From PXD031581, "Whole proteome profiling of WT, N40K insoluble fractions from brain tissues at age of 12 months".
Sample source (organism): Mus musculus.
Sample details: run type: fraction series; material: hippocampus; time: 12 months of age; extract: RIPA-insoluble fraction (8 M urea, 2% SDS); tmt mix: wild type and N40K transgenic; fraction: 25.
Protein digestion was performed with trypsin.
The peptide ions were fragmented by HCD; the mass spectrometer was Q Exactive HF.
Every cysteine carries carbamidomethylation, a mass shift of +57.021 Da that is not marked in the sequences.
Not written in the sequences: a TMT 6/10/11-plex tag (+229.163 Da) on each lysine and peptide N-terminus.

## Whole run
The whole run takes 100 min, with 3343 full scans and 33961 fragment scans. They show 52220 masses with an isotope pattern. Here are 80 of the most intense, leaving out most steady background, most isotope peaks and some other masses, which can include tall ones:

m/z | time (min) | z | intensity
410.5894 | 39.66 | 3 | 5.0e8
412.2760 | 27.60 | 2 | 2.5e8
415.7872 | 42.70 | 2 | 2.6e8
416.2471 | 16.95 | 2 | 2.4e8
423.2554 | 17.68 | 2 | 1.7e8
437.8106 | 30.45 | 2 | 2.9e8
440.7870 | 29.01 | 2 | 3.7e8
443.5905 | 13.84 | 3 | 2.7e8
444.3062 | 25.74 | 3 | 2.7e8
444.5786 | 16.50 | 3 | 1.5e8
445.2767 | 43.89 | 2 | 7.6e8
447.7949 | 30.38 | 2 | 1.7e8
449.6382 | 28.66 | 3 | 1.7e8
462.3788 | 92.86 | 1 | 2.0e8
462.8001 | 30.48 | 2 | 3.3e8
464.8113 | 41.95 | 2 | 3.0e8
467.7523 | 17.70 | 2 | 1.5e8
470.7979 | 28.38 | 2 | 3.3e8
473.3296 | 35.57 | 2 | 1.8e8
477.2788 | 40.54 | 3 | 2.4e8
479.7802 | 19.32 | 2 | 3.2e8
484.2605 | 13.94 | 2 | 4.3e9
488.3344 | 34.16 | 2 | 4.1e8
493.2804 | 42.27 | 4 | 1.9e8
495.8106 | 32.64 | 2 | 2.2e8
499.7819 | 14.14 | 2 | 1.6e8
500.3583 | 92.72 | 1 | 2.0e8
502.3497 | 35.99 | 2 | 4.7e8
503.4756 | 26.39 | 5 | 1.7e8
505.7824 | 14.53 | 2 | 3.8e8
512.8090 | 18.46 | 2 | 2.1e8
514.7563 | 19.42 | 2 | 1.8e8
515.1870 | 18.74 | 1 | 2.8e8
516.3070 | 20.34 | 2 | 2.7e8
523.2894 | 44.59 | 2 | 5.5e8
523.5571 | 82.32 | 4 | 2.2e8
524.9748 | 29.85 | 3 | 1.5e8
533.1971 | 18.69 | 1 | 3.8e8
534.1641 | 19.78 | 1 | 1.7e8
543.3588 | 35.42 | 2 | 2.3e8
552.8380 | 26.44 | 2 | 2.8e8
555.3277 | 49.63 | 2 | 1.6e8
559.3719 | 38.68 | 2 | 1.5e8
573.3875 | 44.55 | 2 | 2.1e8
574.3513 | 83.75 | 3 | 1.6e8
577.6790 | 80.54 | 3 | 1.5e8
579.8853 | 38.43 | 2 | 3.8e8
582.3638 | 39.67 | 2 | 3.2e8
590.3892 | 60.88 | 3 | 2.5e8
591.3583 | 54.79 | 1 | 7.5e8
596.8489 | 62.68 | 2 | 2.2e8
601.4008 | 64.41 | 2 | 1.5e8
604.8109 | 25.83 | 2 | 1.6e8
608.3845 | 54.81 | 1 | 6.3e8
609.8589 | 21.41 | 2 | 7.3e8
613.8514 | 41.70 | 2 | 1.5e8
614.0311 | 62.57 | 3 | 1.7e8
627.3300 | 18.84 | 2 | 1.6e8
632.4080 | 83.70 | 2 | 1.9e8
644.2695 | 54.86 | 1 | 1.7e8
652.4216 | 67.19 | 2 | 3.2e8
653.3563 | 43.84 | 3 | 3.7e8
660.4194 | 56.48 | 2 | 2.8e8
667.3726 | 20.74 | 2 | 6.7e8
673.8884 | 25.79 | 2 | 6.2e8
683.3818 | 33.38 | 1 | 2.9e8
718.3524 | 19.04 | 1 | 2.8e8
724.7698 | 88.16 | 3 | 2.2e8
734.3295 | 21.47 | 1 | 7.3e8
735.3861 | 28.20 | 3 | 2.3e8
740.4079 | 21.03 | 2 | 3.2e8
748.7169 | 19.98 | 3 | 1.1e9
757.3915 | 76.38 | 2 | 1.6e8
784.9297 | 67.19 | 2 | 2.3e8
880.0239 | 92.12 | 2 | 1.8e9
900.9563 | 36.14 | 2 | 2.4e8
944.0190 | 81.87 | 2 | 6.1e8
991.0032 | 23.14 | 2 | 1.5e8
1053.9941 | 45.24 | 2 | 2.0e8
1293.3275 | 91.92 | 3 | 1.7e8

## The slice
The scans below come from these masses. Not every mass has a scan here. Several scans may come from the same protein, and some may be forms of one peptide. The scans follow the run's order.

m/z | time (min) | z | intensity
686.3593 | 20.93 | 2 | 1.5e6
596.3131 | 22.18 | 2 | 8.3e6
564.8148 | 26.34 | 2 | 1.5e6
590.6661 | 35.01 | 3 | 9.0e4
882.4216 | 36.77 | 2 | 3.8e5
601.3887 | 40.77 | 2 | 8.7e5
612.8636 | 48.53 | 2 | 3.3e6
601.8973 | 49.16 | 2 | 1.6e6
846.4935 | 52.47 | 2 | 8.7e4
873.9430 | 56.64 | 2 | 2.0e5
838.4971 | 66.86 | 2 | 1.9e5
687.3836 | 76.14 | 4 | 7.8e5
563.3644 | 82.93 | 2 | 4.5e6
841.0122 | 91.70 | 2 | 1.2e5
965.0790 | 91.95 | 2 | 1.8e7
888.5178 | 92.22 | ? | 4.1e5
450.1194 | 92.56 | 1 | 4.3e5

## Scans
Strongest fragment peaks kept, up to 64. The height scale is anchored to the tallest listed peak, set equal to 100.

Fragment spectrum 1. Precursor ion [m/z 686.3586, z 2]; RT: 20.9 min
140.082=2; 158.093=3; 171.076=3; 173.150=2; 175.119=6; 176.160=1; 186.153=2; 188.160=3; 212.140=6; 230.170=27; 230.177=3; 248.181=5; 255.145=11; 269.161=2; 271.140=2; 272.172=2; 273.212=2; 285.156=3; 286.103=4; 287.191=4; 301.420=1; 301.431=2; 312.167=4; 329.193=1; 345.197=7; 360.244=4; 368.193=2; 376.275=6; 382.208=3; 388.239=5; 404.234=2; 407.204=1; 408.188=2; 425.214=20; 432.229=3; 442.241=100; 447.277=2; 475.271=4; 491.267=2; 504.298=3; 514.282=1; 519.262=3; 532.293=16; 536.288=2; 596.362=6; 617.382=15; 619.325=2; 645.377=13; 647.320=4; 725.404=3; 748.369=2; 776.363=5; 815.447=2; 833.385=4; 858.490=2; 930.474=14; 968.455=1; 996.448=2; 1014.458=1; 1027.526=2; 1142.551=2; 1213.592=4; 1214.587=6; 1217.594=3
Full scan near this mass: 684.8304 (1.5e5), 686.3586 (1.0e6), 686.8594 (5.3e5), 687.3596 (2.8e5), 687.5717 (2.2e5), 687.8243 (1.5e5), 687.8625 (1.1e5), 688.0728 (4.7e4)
Putative peptide: DSSQEGYK 0.90
Source protein: Potassium voltage-gated channel subfamily B member 2 (Kcnb2, A6H8H5)
Fragment ions: y1+ at 376.275; y3+ at 596.362; y4+ at 725.404; y7+ at 1027.526; b1+ at 345.197; b2+ at 432.229; b3+ at 519.262; b4+ at 647.320; b5+ at 776.363; b6+ at 833.385; b7+ at 996.448; a2+ at 404.234; a3+ at 491.267; a4+ at 619.325; a5+ at 748.369; a7+ at 968.455; intact tag at 230.170

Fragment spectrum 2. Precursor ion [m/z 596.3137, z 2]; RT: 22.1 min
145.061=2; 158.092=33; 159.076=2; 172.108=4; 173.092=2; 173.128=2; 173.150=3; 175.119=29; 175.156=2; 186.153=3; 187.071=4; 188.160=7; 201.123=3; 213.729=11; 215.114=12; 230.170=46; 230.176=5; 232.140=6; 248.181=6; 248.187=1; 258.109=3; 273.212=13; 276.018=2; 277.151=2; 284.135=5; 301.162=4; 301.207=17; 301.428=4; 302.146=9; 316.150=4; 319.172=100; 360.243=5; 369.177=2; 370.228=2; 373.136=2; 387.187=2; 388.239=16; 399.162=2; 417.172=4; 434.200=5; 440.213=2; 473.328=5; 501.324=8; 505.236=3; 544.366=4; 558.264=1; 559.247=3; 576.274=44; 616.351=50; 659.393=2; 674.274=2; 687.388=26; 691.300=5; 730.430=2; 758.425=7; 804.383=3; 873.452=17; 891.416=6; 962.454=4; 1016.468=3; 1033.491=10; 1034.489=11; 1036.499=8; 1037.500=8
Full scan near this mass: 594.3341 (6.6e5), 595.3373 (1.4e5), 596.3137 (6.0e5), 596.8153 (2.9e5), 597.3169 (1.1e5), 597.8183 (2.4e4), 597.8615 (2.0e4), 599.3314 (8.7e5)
Putative peptide: ASLDAADSGR 0.99
Source protein: Rap guanine nucleotide exchange factor 2 (Rapgef2, Q8CHG7)
Fragment ions: y1+ at 175.119; y2+ at 232.140; y3+ at 319.172; y4+ at 434.200; y5+ at 505.236; y6+ at 576.274; y7+ at 691.300; y8+ at 804.383; y9+ at 891.416; b1+ at 301.207; b2+ at 388.239; b3+ at 501.324; b4+ at 616.351; b5+ at 687.388; b6+ at 758.425; b7+ at 873.452; y1-NH3+ at 158.092; y2-NH3+ at 215.114; y3-H2O+ at 301.162; y3-NH3+ at 302.146; y4-NH3+ at 417.172; y6-H2O+ at 558.264; y6-NH3+ at 559.247; y7-NH3+ at 674.274; b2-H2O+ at 370.228; a1+ at 273.212; a2+ at 360.243; a3+ at 473.328; a5+ at 659.393; a6+ at 730.430; int(SG) at 145.061; int(DA-CO) at 159.076; int(SL-CO) at 173.128; int(DA) at 187.071; int(SL) at 201.123; int(DAA) at 258.109; int(SLD) at 316.150; int(DAAD) at 373.136; int(SLDA) at 387.187; intact tag at 230.170

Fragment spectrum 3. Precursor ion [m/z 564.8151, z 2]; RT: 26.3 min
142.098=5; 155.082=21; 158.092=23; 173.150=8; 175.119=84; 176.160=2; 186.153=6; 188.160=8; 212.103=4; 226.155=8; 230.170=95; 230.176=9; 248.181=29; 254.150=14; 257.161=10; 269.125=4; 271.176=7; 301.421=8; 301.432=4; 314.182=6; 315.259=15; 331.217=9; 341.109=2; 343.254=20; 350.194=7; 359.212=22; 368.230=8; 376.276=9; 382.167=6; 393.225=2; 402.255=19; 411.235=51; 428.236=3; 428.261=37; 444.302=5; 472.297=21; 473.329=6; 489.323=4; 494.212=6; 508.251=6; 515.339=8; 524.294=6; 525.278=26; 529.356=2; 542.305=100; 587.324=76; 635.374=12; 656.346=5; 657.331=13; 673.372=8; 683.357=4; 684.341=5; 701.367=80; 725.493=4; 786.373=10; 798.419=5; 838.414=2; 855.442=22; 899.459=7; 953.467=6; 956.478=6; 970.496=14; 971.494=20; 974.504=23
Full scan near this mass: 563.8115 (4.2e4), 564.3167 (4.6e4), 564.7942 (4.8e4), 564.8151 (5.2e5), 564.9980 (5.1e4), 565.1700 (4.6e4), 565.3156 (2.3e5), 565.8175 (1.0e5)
Putative peptide: LEDNPGVR 0.99
Source protein: Anion exchange protein 3 (Slc4a3, P16283)
Fragment ions: y1+ at 175.119; y4+ at 428.261; y5+ at 542.305; y6+ at 657.331; y7+ at 786.373; b1+ at 343.254; b2+ at 472.297; b3+ at 587.324; b4+ at 701.367; b5+ at 798.419; b6+ at 855.442; y1-NH3+ at 158.092; y2-NH3+ at 257.161; y3-NH3+ at 314.182; y4-NH3+ at 411.235; y5-NH3+ at 525.278; b4-H2O+ at 683.357; b4-NH3+ at 684.341; b6-NH3+ at 838.414; a1+ at 315.259; a2+ at 444.302; a4+ at 673.372; int(PG) at 155.082; int(NP) at 212.103; int(PGV) at 254.150; int(NPG) at 269.125; intact tag at 230.170

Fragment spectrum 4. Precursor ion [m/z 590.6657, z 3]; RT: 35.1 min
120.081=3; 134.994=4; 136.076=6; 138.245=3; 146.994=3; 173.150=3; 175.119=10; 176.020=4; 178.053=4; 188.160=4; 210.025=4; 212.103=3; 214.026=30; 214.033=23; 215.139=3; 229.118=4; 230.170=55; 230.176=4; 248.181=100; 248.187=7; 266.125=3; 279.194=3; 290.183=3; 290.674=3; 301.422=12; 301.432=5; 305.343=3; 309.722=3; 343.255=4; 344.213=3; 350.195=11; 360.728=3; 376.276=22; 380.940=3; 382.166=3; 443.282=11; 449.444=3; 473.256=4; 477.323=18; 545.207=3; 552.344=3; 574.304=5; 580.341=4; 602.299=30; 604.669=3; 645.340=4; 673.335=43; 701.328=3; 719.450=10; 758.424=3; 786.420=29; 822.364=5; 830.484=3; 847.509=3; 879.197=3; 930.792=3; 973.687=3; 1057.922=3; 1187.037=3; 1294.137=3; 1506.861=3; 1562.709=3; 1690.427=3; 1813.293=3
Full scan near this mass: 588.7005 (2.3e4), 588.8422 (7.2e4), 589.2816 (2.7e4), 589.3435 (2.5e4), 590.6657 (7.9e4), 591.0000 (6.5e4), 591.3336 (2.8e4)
Putative peptide: ENEALHQELTK 0.98
Source protein: Centrosomal protein of 89 kDa (Cep89, Q9CZX2)
Fragment ions: y1+ at 376.276; y2+ at 477.323; y4+ at 719.450; y5+ at 847.509; b2+ at 473.256; b3+ at 602.299; b4+ at 673.335; b5+ at 786.420; y5-NH3+ at 830.484; a3+ at 574.304; a4+ at 645.340; a5+ at 758.424; intact tag at 230.170

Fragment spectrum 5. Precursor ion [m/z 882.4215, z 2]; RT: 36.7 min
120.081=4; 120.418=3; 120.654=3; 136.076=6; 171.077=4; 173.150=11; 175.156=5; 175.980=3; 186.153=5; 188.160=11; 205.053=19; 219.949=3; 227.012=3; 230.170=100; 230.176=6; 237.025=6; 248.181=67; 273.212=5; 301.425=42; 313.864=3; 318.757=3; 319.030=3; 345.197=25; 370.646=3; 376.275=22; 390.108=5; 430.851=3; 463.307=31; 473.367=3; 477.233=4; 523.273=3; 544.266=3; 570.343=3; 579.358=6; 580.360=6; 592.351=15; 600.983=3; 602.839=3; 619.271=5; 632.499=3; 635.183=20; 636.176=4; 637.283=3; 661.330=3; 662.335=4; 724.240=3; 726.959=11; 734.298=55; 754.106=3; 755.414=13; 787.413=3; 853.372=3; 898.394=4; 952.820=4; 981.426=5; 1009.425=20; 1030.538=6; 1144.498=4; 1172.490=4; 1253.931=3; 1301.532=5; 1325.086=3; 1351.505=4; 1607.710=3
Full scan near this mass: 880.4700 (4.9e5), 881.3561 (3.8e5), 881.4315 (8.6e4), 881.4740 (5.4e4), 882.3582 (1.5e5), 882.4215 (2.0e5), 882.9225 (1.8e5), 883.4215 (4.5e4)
Putative peptide: N[Deamidated]CNDFQYESK 0.99
Source protein: 14-3-3 protein eta (Ywhah, P68510)
Fragment ions: y1+ at 376.275; y2+ at 463.307; y3+ at 592.351; y4+ at 755.414; y6+ at 1030.538; b1+ at 345.197; b3+ at 619.271; b4+ at 734.298; b6+ at 1009.425; b7+ at 1172.490; b8+ at 1301.532; a2+ at 477.233; a6+ at 981.426; a7+ at 1144.498; int(CND) at 390.108; immonium F at 120.081; immonium Y at 136.076; intact tag at 230.170

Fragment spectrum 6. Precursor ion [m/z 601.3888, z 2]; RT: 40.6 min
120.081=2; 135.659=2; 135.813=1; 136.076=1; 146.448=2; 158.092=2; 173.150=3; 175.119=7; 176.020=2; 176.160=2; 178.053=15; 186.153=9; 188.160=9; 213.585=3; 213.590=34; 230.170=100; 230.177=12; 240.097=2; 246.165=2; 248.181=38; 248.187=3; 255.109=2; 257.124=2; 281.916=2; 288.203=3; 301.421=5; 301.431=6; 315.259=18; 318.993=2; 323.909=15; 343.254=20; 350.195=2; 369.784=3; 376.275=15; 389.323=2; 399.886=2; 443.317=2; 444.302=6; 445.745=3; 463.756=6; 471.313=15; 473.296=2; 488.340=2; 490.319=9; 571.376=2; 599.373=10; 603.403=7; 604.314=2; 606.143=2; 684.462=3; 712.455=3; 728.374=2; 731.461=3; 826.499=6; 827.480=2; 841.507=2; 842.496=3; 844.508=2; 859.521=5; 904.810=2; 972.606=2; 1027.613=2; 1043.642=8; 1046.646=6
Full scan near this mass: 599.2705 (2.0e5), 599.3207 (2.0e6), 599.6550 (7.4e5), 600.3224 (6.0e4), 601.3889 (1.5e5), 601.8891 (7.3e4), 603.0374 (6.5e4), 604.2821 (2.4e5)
Putative peptide: AAVQLNK 0.85
Source protein: Ankyrin repeat and SOCS box protein 14 (Asb14, Q8C6Y6)
Fragment ions: y1+ at 376.275; y2+ at 490.319; y3+ at 603.403; y4+ at 731.461; b3+ at 471.313; b4+ at 599.373; b5+ at 712.455; b6+ at 826.499; y2-NH3+ at 473.296; a3+ at 443.317; a4+ at 571.376; a5+ at 684.462; intact tag at 230.170

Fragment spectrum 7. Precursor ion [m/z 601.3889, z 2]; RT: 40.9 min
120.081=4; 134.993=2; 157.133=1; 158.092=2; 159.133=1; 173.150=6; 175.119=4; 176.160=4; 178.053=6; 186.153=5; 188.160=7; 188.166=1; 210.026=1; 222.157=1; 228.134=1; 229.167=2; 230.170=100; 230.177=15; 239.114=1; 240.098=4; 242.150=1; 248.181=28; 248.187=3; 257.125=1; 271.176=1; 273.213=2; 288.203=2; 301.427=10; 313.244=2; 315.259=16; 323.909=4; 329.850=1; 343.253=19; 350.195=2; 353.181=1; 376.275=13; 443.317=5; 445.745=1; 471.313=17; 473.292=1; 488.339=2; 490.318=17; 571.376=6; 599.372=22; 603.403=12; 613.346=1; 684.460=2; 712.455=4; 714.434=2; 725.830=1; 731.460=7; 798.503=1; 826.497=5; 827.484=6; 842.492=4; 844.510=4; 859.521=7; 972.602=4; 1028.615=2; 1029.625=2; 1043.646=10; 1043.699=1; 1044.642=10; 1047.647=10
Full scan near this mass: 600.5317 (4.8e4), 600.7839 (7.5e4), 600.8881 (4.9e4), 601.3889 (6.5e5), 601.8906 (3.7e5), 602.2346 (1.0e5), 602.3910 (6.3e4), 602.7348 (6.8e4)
Same precursor as scan 6 and at about the same time. Recurring here: scan 6's b3+, b4+, b5+, b6+, y1+, y2+, y3+ and y4+.
Putative peptide: AAVQLNK 0.85
Source protein: Ankyrin repeat and SOCS box protein 14 (Asb14, Q8C6Y6)
Fragment ions: y1+ at 376.275; y2+ at 490.318; y3+ at 603.403; y4+ at 731.460; b3+ at 471.313; b4+ at 599.372; b5+ at 712.455; b6+ at 826.497; y2-NH3+ at 473.292; y4-NH3+ at 714.434; a1+ at 273.213; a3+ at 443.317; a4+ at 571.376; a5+ at 684.460; a6+ at 798.503; intact tag at 230.170

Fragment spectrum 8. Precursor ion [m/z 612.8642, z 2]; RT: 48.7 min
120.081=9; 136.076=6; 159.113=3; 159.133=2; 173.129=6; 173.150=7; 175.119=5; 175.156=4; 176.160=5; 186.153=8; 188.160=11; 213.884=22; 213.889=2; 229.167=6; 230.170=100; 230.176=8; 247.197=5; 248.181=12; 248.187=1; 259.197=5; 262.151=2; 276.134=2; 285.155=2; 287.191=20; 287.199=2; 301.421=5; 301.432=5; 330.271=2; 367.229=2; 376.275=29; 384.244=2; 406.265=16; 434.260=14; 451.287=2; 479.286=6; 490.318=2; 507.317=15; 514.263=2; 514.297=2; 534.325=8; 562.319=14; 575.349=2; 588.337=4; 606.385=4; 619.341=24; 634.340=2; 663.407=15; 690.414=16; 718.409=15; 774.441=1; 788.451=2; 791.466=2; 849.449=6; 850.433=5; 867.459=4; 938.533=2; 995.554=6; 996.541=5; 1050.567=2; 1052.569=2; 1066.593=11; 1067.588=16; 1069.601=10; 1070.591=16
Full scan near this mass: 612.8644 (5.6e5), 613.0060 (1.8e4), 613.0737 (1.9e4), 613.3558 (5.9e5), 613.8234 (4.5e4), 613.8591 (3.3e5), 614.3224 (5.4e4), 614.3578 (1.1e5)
Putative peptide: GFQGVMK 0.99
Source protein: Large ribosomal subunit protein uL3m (Mrpl3, Q99N95)
Fragment ions: y1+ at 376.275; y2+ at 507.317; y3+ at 606.385; y4+ at 663.407; y5+ at 791.466; y6+ at 938.533; b1+ at 287.191; b2+ at 434.260; b3+ at 562.319; b4+ at 619.341; b5+ at 718.409; b6+ at 849.449; y5-NH3+ at 774.441; a1+ at 259.197; a2+ at 406.265; a3+ at 534.325; a5+ at 690.414; int(QGV) at 285.155; immonium F at 120.081; intact tag at 230.170

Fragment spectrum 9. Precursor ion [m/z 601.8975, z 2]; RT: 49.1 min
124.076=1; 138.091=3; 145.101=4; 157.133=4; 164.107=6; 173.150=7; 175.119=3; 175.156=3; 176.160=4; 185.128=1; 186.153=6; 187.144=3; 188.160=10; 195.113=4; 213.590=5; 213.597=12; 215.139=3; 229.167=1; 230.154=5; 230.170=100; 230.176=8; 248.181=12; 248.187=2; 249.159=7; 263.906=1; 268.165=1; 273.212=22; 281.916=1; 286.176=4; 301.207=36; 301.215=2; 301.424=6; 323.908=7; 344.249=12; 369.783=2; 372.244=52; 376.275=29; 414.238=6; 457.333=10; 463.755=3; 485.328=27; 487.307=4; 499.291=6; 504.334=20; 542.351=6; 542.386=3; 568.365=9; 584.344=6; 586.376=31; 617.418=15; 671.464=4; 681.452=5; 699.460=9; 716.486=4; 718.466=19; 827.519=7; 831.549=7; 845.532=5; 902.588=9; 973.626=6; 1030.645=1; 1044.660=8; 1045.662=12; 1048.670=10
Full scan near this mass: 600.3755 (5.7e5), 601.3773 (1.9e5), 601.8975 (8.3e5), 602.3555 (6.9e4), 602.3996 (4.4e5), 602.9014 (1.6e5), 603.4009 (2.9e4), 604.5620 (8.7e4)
Putative peptide: AAITLQK 0.99
Source protein: SID1 transmembrane family member 1 (Sidt1, Q6AXF6)
Fragment ions: y1+ at 376.275; y2+ at 504.334; y3+ at 617.418; y4+ at 718.466; y5+ at 831.549; y6+ at 902.588; b1+ at 301.207; b2+ at 372.244; b3+ at 485.328; b4+ at 586.376; b5+ at 699.460; b6+ at 827.519; y2-NH3+ at 487.307; b4-H2O+ at 568.365; b5-H2O+ at 681.452; a1+ at 273.212; a2+ at 344.249; a3+ at 457.333; a5+ at 671.464; int(AI-CO) at 157.133; int(AI) at 185.128; int(IT-CO) at 187.144; int(IT) at 215.139; int(AIT-H2O) at 268.165; int(AIT) at 286.176; intact tag at 230.170

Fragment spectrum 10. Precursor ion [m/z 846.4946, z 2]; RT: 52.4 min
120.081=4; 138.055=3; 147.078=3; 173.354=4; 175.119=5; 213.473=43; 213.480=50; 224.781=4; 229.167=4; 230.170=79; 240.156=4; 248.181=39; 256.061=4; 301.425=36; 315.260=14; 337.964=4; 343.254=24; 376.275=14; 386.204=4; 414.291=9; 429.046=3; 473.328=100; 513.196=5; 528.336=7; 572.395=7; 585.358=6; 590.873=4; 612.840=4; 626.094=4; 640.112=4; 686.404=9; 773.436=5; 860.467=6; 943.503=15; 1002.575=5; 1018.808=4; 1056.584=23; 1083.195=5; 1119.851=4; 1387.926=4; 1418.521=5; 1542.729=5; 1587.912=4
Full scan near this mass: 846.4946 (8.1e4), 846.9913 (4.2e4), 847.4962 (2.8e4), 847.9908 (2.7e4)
Putative peptide: LANGTSSM[Oxidation]IVPK 0.99
Source protein: F-box/WD repeat-containing protein 1A (Btrc, Q3ULA2)
Fragment ions: y1+ at 376.275; y2+ at 473.328; y3+ at 572.395; b1+ at 343.254; b2+ at 414.291; b3+ at 528.336; b4+ at 585.358; b5+ at 686.404; b6+ at 773.436; b7+ at 860.467; b8-CH4SO+ at 943.503; b9-CH4SO+ at 1056.584; a1+ at 315.260; intact tag at 230.170

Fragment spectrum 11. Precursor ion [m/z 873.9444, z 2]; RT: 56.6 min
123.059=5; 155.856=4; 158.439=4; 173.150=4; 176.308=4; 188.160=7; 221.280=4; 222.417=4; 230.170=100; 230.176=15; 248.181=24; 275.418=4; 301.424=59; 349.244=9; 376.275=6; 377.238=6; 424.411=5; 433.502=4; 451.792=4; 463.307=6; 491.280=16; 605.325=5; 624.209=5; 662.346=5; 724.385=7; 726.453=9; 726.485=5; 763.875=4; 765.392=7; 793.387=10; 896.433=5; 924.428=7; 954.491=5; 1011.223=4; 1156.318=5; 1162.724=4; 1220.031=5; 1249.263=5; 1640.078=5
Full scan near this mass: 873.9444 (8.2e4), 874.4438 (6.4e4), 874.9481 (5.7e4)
Putative peptide: FNNGMMVTCSK 0.99
Source protein: F-box/WD repeat-containing protein 1A (Btrc, Q3ULA2)
Fragment ions: y1+ at 376.275; y2+ at 463.307; y4+ at 724.385; y6+ at 954.491; b1+ at 377.238; b2+ at 491.280; b3+ at 605.325; b4+ at 662.346; b5+ at 793.387; b6+ at 924.428; a1+ at 349.244; a5+ at 765.392; a6+ at 896.433; intact tag at 230.170

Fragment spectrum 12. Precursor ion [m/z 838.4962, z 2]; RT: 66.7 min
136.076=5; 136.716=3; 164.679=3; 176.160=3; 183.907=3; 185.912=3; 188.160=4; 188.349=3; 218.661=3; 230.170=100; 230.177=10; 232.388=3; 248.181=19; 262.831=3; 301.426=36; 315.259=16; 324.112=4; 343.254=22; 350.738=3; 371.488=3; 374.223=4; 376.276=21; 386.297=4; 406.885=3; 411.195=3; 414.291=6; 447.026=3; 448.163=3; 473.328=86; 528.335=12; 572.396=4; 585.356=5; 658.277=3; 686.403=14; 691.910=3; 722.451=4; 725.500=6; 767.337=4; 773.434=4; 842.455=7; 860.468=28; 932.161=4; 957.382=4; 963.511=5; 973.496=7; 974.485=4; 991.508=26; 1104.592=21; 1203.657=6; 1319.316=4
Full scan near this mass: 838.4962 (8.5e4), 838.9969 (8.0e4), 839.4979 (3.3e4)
Against scan 10, this peptide measures about 16.00 Da lighter. Recurring here: scan 10's b3+, b4+, b5+, b6+, b7+, y1+, y2+ and y3+.
Putative peptide: LANGTSSMIVPK 0.99
Source protein: F-box/WD repeat-containing protein 1A (Btrc, Q3ULA2)
Fragment ions: y1+ at 376.276; y2+ at 473.328; y3+ at 572.396; b1+ at 343.254; b2+ at 414.291; b3+ at 528.335; b4+ at 585.356; b5+ at 686.403; b6+ at 773.434; b7+ at 860.468; b8+ at 991.508; b9+ at 1104.592; b10+ at 1203.657; b7-H2O+ at 842.455; b8-H2O+ at 973.496; b8-NH3+ at 974.485; a1+ at 315.259; a2+ at 386.297; a8+ at 963.511; intact tag at 230.170

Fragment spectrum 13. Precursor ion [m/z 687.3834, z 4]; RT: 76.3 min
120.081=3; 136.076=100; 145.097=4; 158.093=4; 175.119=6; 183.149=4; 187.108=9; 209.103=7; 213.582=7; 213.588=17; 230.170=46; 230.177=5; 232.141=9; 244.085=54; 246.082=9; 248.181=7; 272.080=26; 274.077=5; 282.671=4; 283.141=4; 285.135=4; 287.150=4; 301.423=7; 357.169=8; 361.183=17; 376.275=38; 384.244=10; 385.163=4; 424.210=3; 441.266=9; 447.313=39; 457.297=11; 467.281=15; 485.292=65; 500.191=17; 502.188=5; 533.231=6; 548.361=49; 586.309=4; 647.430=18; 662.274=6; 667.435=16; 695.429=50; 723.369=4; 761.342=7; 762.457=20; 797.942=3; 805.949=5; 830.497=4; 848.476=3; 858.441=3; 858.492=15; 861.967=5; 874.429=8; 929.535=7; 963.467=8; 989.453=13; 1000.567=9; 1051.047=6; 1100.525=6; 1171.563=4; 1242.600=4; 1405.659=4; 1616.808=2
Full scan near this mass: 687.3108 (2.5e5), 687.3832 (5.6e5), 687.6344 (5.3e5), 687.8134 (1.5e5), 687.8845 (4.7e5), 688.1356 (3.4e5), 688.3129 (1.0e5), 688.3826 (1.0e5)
Putative peptide: PGTPLYAAHFRPGQYVDVTAK 0.99
Source protein: Large ribosomal subunit protein uL3m (Mrpl3, Q99N95)
Fragment ions: y1+ at 376.275; y2+ at 447.313; y3+ at 548.361; y4+ at 647.430; y5+ at 762.457; b2+ at 384.244; b3+ at 485.292; b5+ at 695.429; b6+ at 858.492; b7+ at 929.535; b8+ at 1000.567; b13++ at 797.942; b14++ at 861.967; b3-H2O+ at 467.281; a3+ at 457.297; a5+ at 667.435; a6+ at 830.497; int(AH) at 209.103; int(PGQ) at 283.141; int(HF) at 285.135; immonium F at 120.081; immonium Y at 136.076; intact tag at 230.170

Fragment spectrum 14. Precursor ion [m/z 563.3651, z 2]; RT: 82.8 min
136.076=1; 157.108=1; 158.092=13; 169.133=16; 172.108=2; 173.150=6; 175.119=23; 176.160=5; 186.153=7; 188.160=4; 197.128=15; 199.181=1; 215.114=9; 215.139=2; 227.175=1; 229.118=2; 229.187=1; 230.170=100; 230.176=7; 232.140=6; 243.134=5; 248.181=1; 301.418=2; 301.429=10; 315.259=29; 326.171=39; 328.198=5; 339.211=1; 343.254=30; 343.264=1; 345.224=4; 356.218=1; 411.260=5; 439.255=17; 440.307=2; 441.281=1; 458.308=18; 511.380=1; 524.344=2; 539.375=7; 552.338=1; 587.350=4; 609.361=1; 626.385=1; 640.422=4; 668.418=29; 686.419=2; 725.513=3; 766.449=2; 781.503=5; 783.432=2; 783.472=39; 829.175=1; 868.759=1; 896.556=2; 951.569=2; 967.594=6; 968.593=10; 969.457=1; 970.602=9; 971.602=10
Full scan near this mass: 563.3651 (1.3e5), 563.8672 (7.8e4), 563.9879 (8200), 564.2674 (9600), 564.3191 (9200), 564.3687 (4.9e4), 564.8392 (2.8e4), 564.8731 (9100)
Putative peptide: LPVEILGR 0.99
Source protein: Epidermal growth factor receptor substrate 15 (Eps15, P42567)
Fragment ions: y1+ at 175.119; y2+ at 232.140; y3+ at 345.224; y4+ at 458.308; y5+ at 587.350; y6+ at 686.419; y7+ at 783.472; b1+ at 343.254; b2+ at 440.307; b3+ at 539.375; b4+ at 668.418; b5+ at 781.503; y1-H2O+ at 157.108; y1-NH3+ at 158.092; y2-NH3+ at 215.114; y3-NH3+ at 328.198; y4-NH3+ at 441.281; y7-NH3+ at 766.449; a1+ at 315.259; a3+ at 511.380; a4+ at 640.422; int(PV-CO) at 169.133; int(PV) at 197.128; int(IL-CO) at 199.181; int(EI-CO) at 215.139; int(IL) at 227.175; int(VE) at 229.118; int(EI) at 243.134; int(PVE) at 326.171; int(EIL) at 356.218; int(PVEI) at 439.255; int(PVEIL) at 552.338; int(PVEILG) at 609.361; intact tag at 230.170

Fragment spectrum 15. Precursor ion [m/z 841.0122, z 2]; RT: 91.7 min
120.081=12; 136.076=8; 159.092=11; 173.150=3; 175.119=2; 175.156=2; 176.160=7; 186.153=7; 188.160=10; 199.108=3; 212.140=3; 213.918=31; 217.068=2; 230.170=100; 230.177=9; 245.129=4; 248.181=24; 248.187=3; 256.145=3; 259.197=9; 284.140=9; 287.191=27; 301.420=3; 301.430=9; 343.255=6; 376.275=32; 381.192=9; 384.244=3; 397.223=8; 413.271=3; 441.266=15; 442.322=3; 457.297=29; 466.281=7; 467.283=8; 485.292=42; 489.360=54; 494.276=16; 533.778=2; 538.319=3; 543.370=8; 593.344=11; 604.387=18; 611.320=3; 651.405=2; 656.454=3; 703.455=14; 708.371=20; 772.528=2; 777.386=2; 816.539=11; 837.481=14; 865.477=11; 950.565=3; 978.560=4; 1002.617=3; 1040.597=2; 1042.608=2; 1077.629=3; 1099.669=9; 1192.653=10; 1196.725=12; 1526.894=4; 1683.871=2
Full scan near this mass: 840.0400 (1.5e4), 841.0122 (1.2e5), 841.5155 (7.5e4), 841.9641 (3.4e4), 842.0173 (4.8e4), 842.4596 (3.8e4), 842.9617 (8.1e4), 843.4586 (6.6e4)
Putative peptide: GPTPPWLVDIK 0.99
Source protein: Centrosomal protein of 89 kDa (Cep89, Q9CZX2)
Fragment ions: y1+ at 376.275; y2+ at 489.360; y3+ at 604.387; y4+ at 703.455; y5+ at 816.539; y6+ at 1002.617; y7+ at 1099.669; y8+ at 1196.725; b1+ at 287.191; b2+ at 384.244; b3+ at 485.292; b6+ at 865.477; b7+ at 978.560; b8+ at 1077.629; b9+ at 1192.653; b3-H2O+ at 467.283; a1+ at 259.197; a3+ at 457.297; a6+ at 837.481; a7+ at 950.565; int(PT) at 199.108; int(PW-CO) at 256.145; int(PW) at 284.140; int(PPW) at 381.192; int(PWL) at 397.223; int(PPWL) at 494.276; int(PPWLV) at 593.344; int(PWLVD) at 611.320; int(PPWLVD) at 708.371; immonium W at 159.092; intact tag at 230.170

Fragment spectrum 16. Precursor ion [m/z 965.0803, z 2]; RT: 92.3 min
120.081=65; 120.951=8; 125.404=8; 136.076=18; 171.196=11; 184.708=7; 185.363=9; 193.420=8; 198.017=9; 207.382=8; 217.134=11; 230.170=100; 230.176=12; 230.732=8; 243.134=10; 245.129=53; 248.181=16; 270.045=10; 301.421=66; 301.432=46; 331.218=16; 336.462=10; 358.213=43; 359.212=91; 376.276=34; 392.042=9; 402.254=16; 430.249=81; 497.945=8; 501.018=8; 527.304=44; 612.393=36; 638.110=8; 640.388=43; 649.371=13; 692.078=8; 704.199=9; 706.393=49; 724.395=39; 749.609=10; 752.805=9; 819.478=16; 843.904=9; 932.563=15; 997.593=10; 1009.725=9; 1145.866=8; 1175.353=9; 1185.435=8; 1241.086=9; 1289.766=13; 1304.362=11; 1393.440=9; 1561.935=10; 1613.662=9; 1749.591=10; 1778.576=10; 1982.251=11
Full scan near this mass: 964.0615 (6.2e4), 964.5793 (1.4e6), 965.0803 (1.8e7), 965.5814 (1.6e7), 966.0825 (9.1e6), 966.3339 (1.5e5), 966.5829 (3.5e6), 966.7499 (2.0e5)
Putative peptide: EAPLPFILLGGSEK 0.99
Source protein: Rap guanine nucleotide exchange factor 2 (Rapgef2, Q8CHG7)
Fragment ions: y1+ at 376.276; y4+ at 649.371; y5+ at 706.393; y6+ at 819.478; y7+ at 932.563; y10+ at 1289.766; b1+ at 359.212; b2+ at 430.249; b3+ at 527.304; b4+ at 640.388; b7+ at 997.593; a1+ at 331.218; a2+ at 402.254; a4+ at 612.393; int(PF-CO) at 217.134; int(PF) at 245.129; int(LPF) at 358.213; immonium F at 120.081; intact tag at 230.170

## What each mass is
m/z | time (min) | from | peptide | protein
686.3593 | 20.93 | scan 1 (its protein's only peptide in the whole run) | DSSQEGYK | Kcnb2 (rests on one peptide)
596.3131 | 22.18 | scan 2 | ASLDAADSGR | Rapgef2
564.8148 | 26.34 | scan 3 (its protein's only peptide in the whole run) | LEDNPGVR | Slc4a3 (rests on one peptide)
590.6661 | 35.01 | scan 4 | ENEALHQELTK | Cep89
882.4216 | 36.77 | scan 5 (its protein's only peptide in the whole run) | N[Deamidated]CNDFQYESK | Ywhah (rests on one peptide)
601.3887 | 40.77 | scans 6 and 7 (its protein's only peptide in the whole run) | AAVQLNK | Asb14 (rests on one peptide)
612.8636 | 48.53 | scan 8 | GFQGVMK | Mrpl3
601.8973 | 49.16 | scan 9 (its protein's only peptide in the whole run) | AAITLQK | Sidt1 (rests on one peptide)
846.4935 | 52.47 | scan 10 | LANGTSSM[Oxidation]IVPK | Btrc
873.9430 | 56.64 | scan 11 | FNNGMMVTCSK | Btrc
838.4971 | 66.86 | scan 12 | LANGTSSMIVPK | Btrc
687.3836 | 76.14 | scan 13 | PGTPLYAAHFRPGQYVDVTAK | Mrpl3
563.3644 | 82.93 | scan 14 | LPVEILGR | Eps15
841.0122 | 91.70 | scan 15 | GPTPPWLVDIK | Cep89
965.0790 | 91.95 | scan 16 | EAPLPFILLGGSEK | Rapgef2
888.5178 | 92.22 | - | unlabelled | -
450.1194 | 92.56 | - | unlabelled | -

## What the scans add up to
- Scans 2 and 16: 2 peptides of Rap guanine nucleotide exchange factor 2 (Rapgef2, Q8CHG7). These scans cover residues 394-407 and 1236-1245 of its 1496 residues.
- Scans 4 and 15: 2 peptides of Centrosomal protein of 89 kDa (Cep89, Q9CZX2). These scans cover residues 354-364 and 404-414 of its 791 residues.
- Scans 8 and 13: 2 peptides of Large ribosomal subunit protein uL3m (Mrpl3, Q99N95). These scans cover residues 189-209 and 214-220 of its 348 residues.
- Scans 10, 11 and 12: 2 peptides of F-box/WD repeat-containing protein 1A (Btrc, Q3ULA2). These scans cover residues 111-122 and 391-401 of its 605 residues.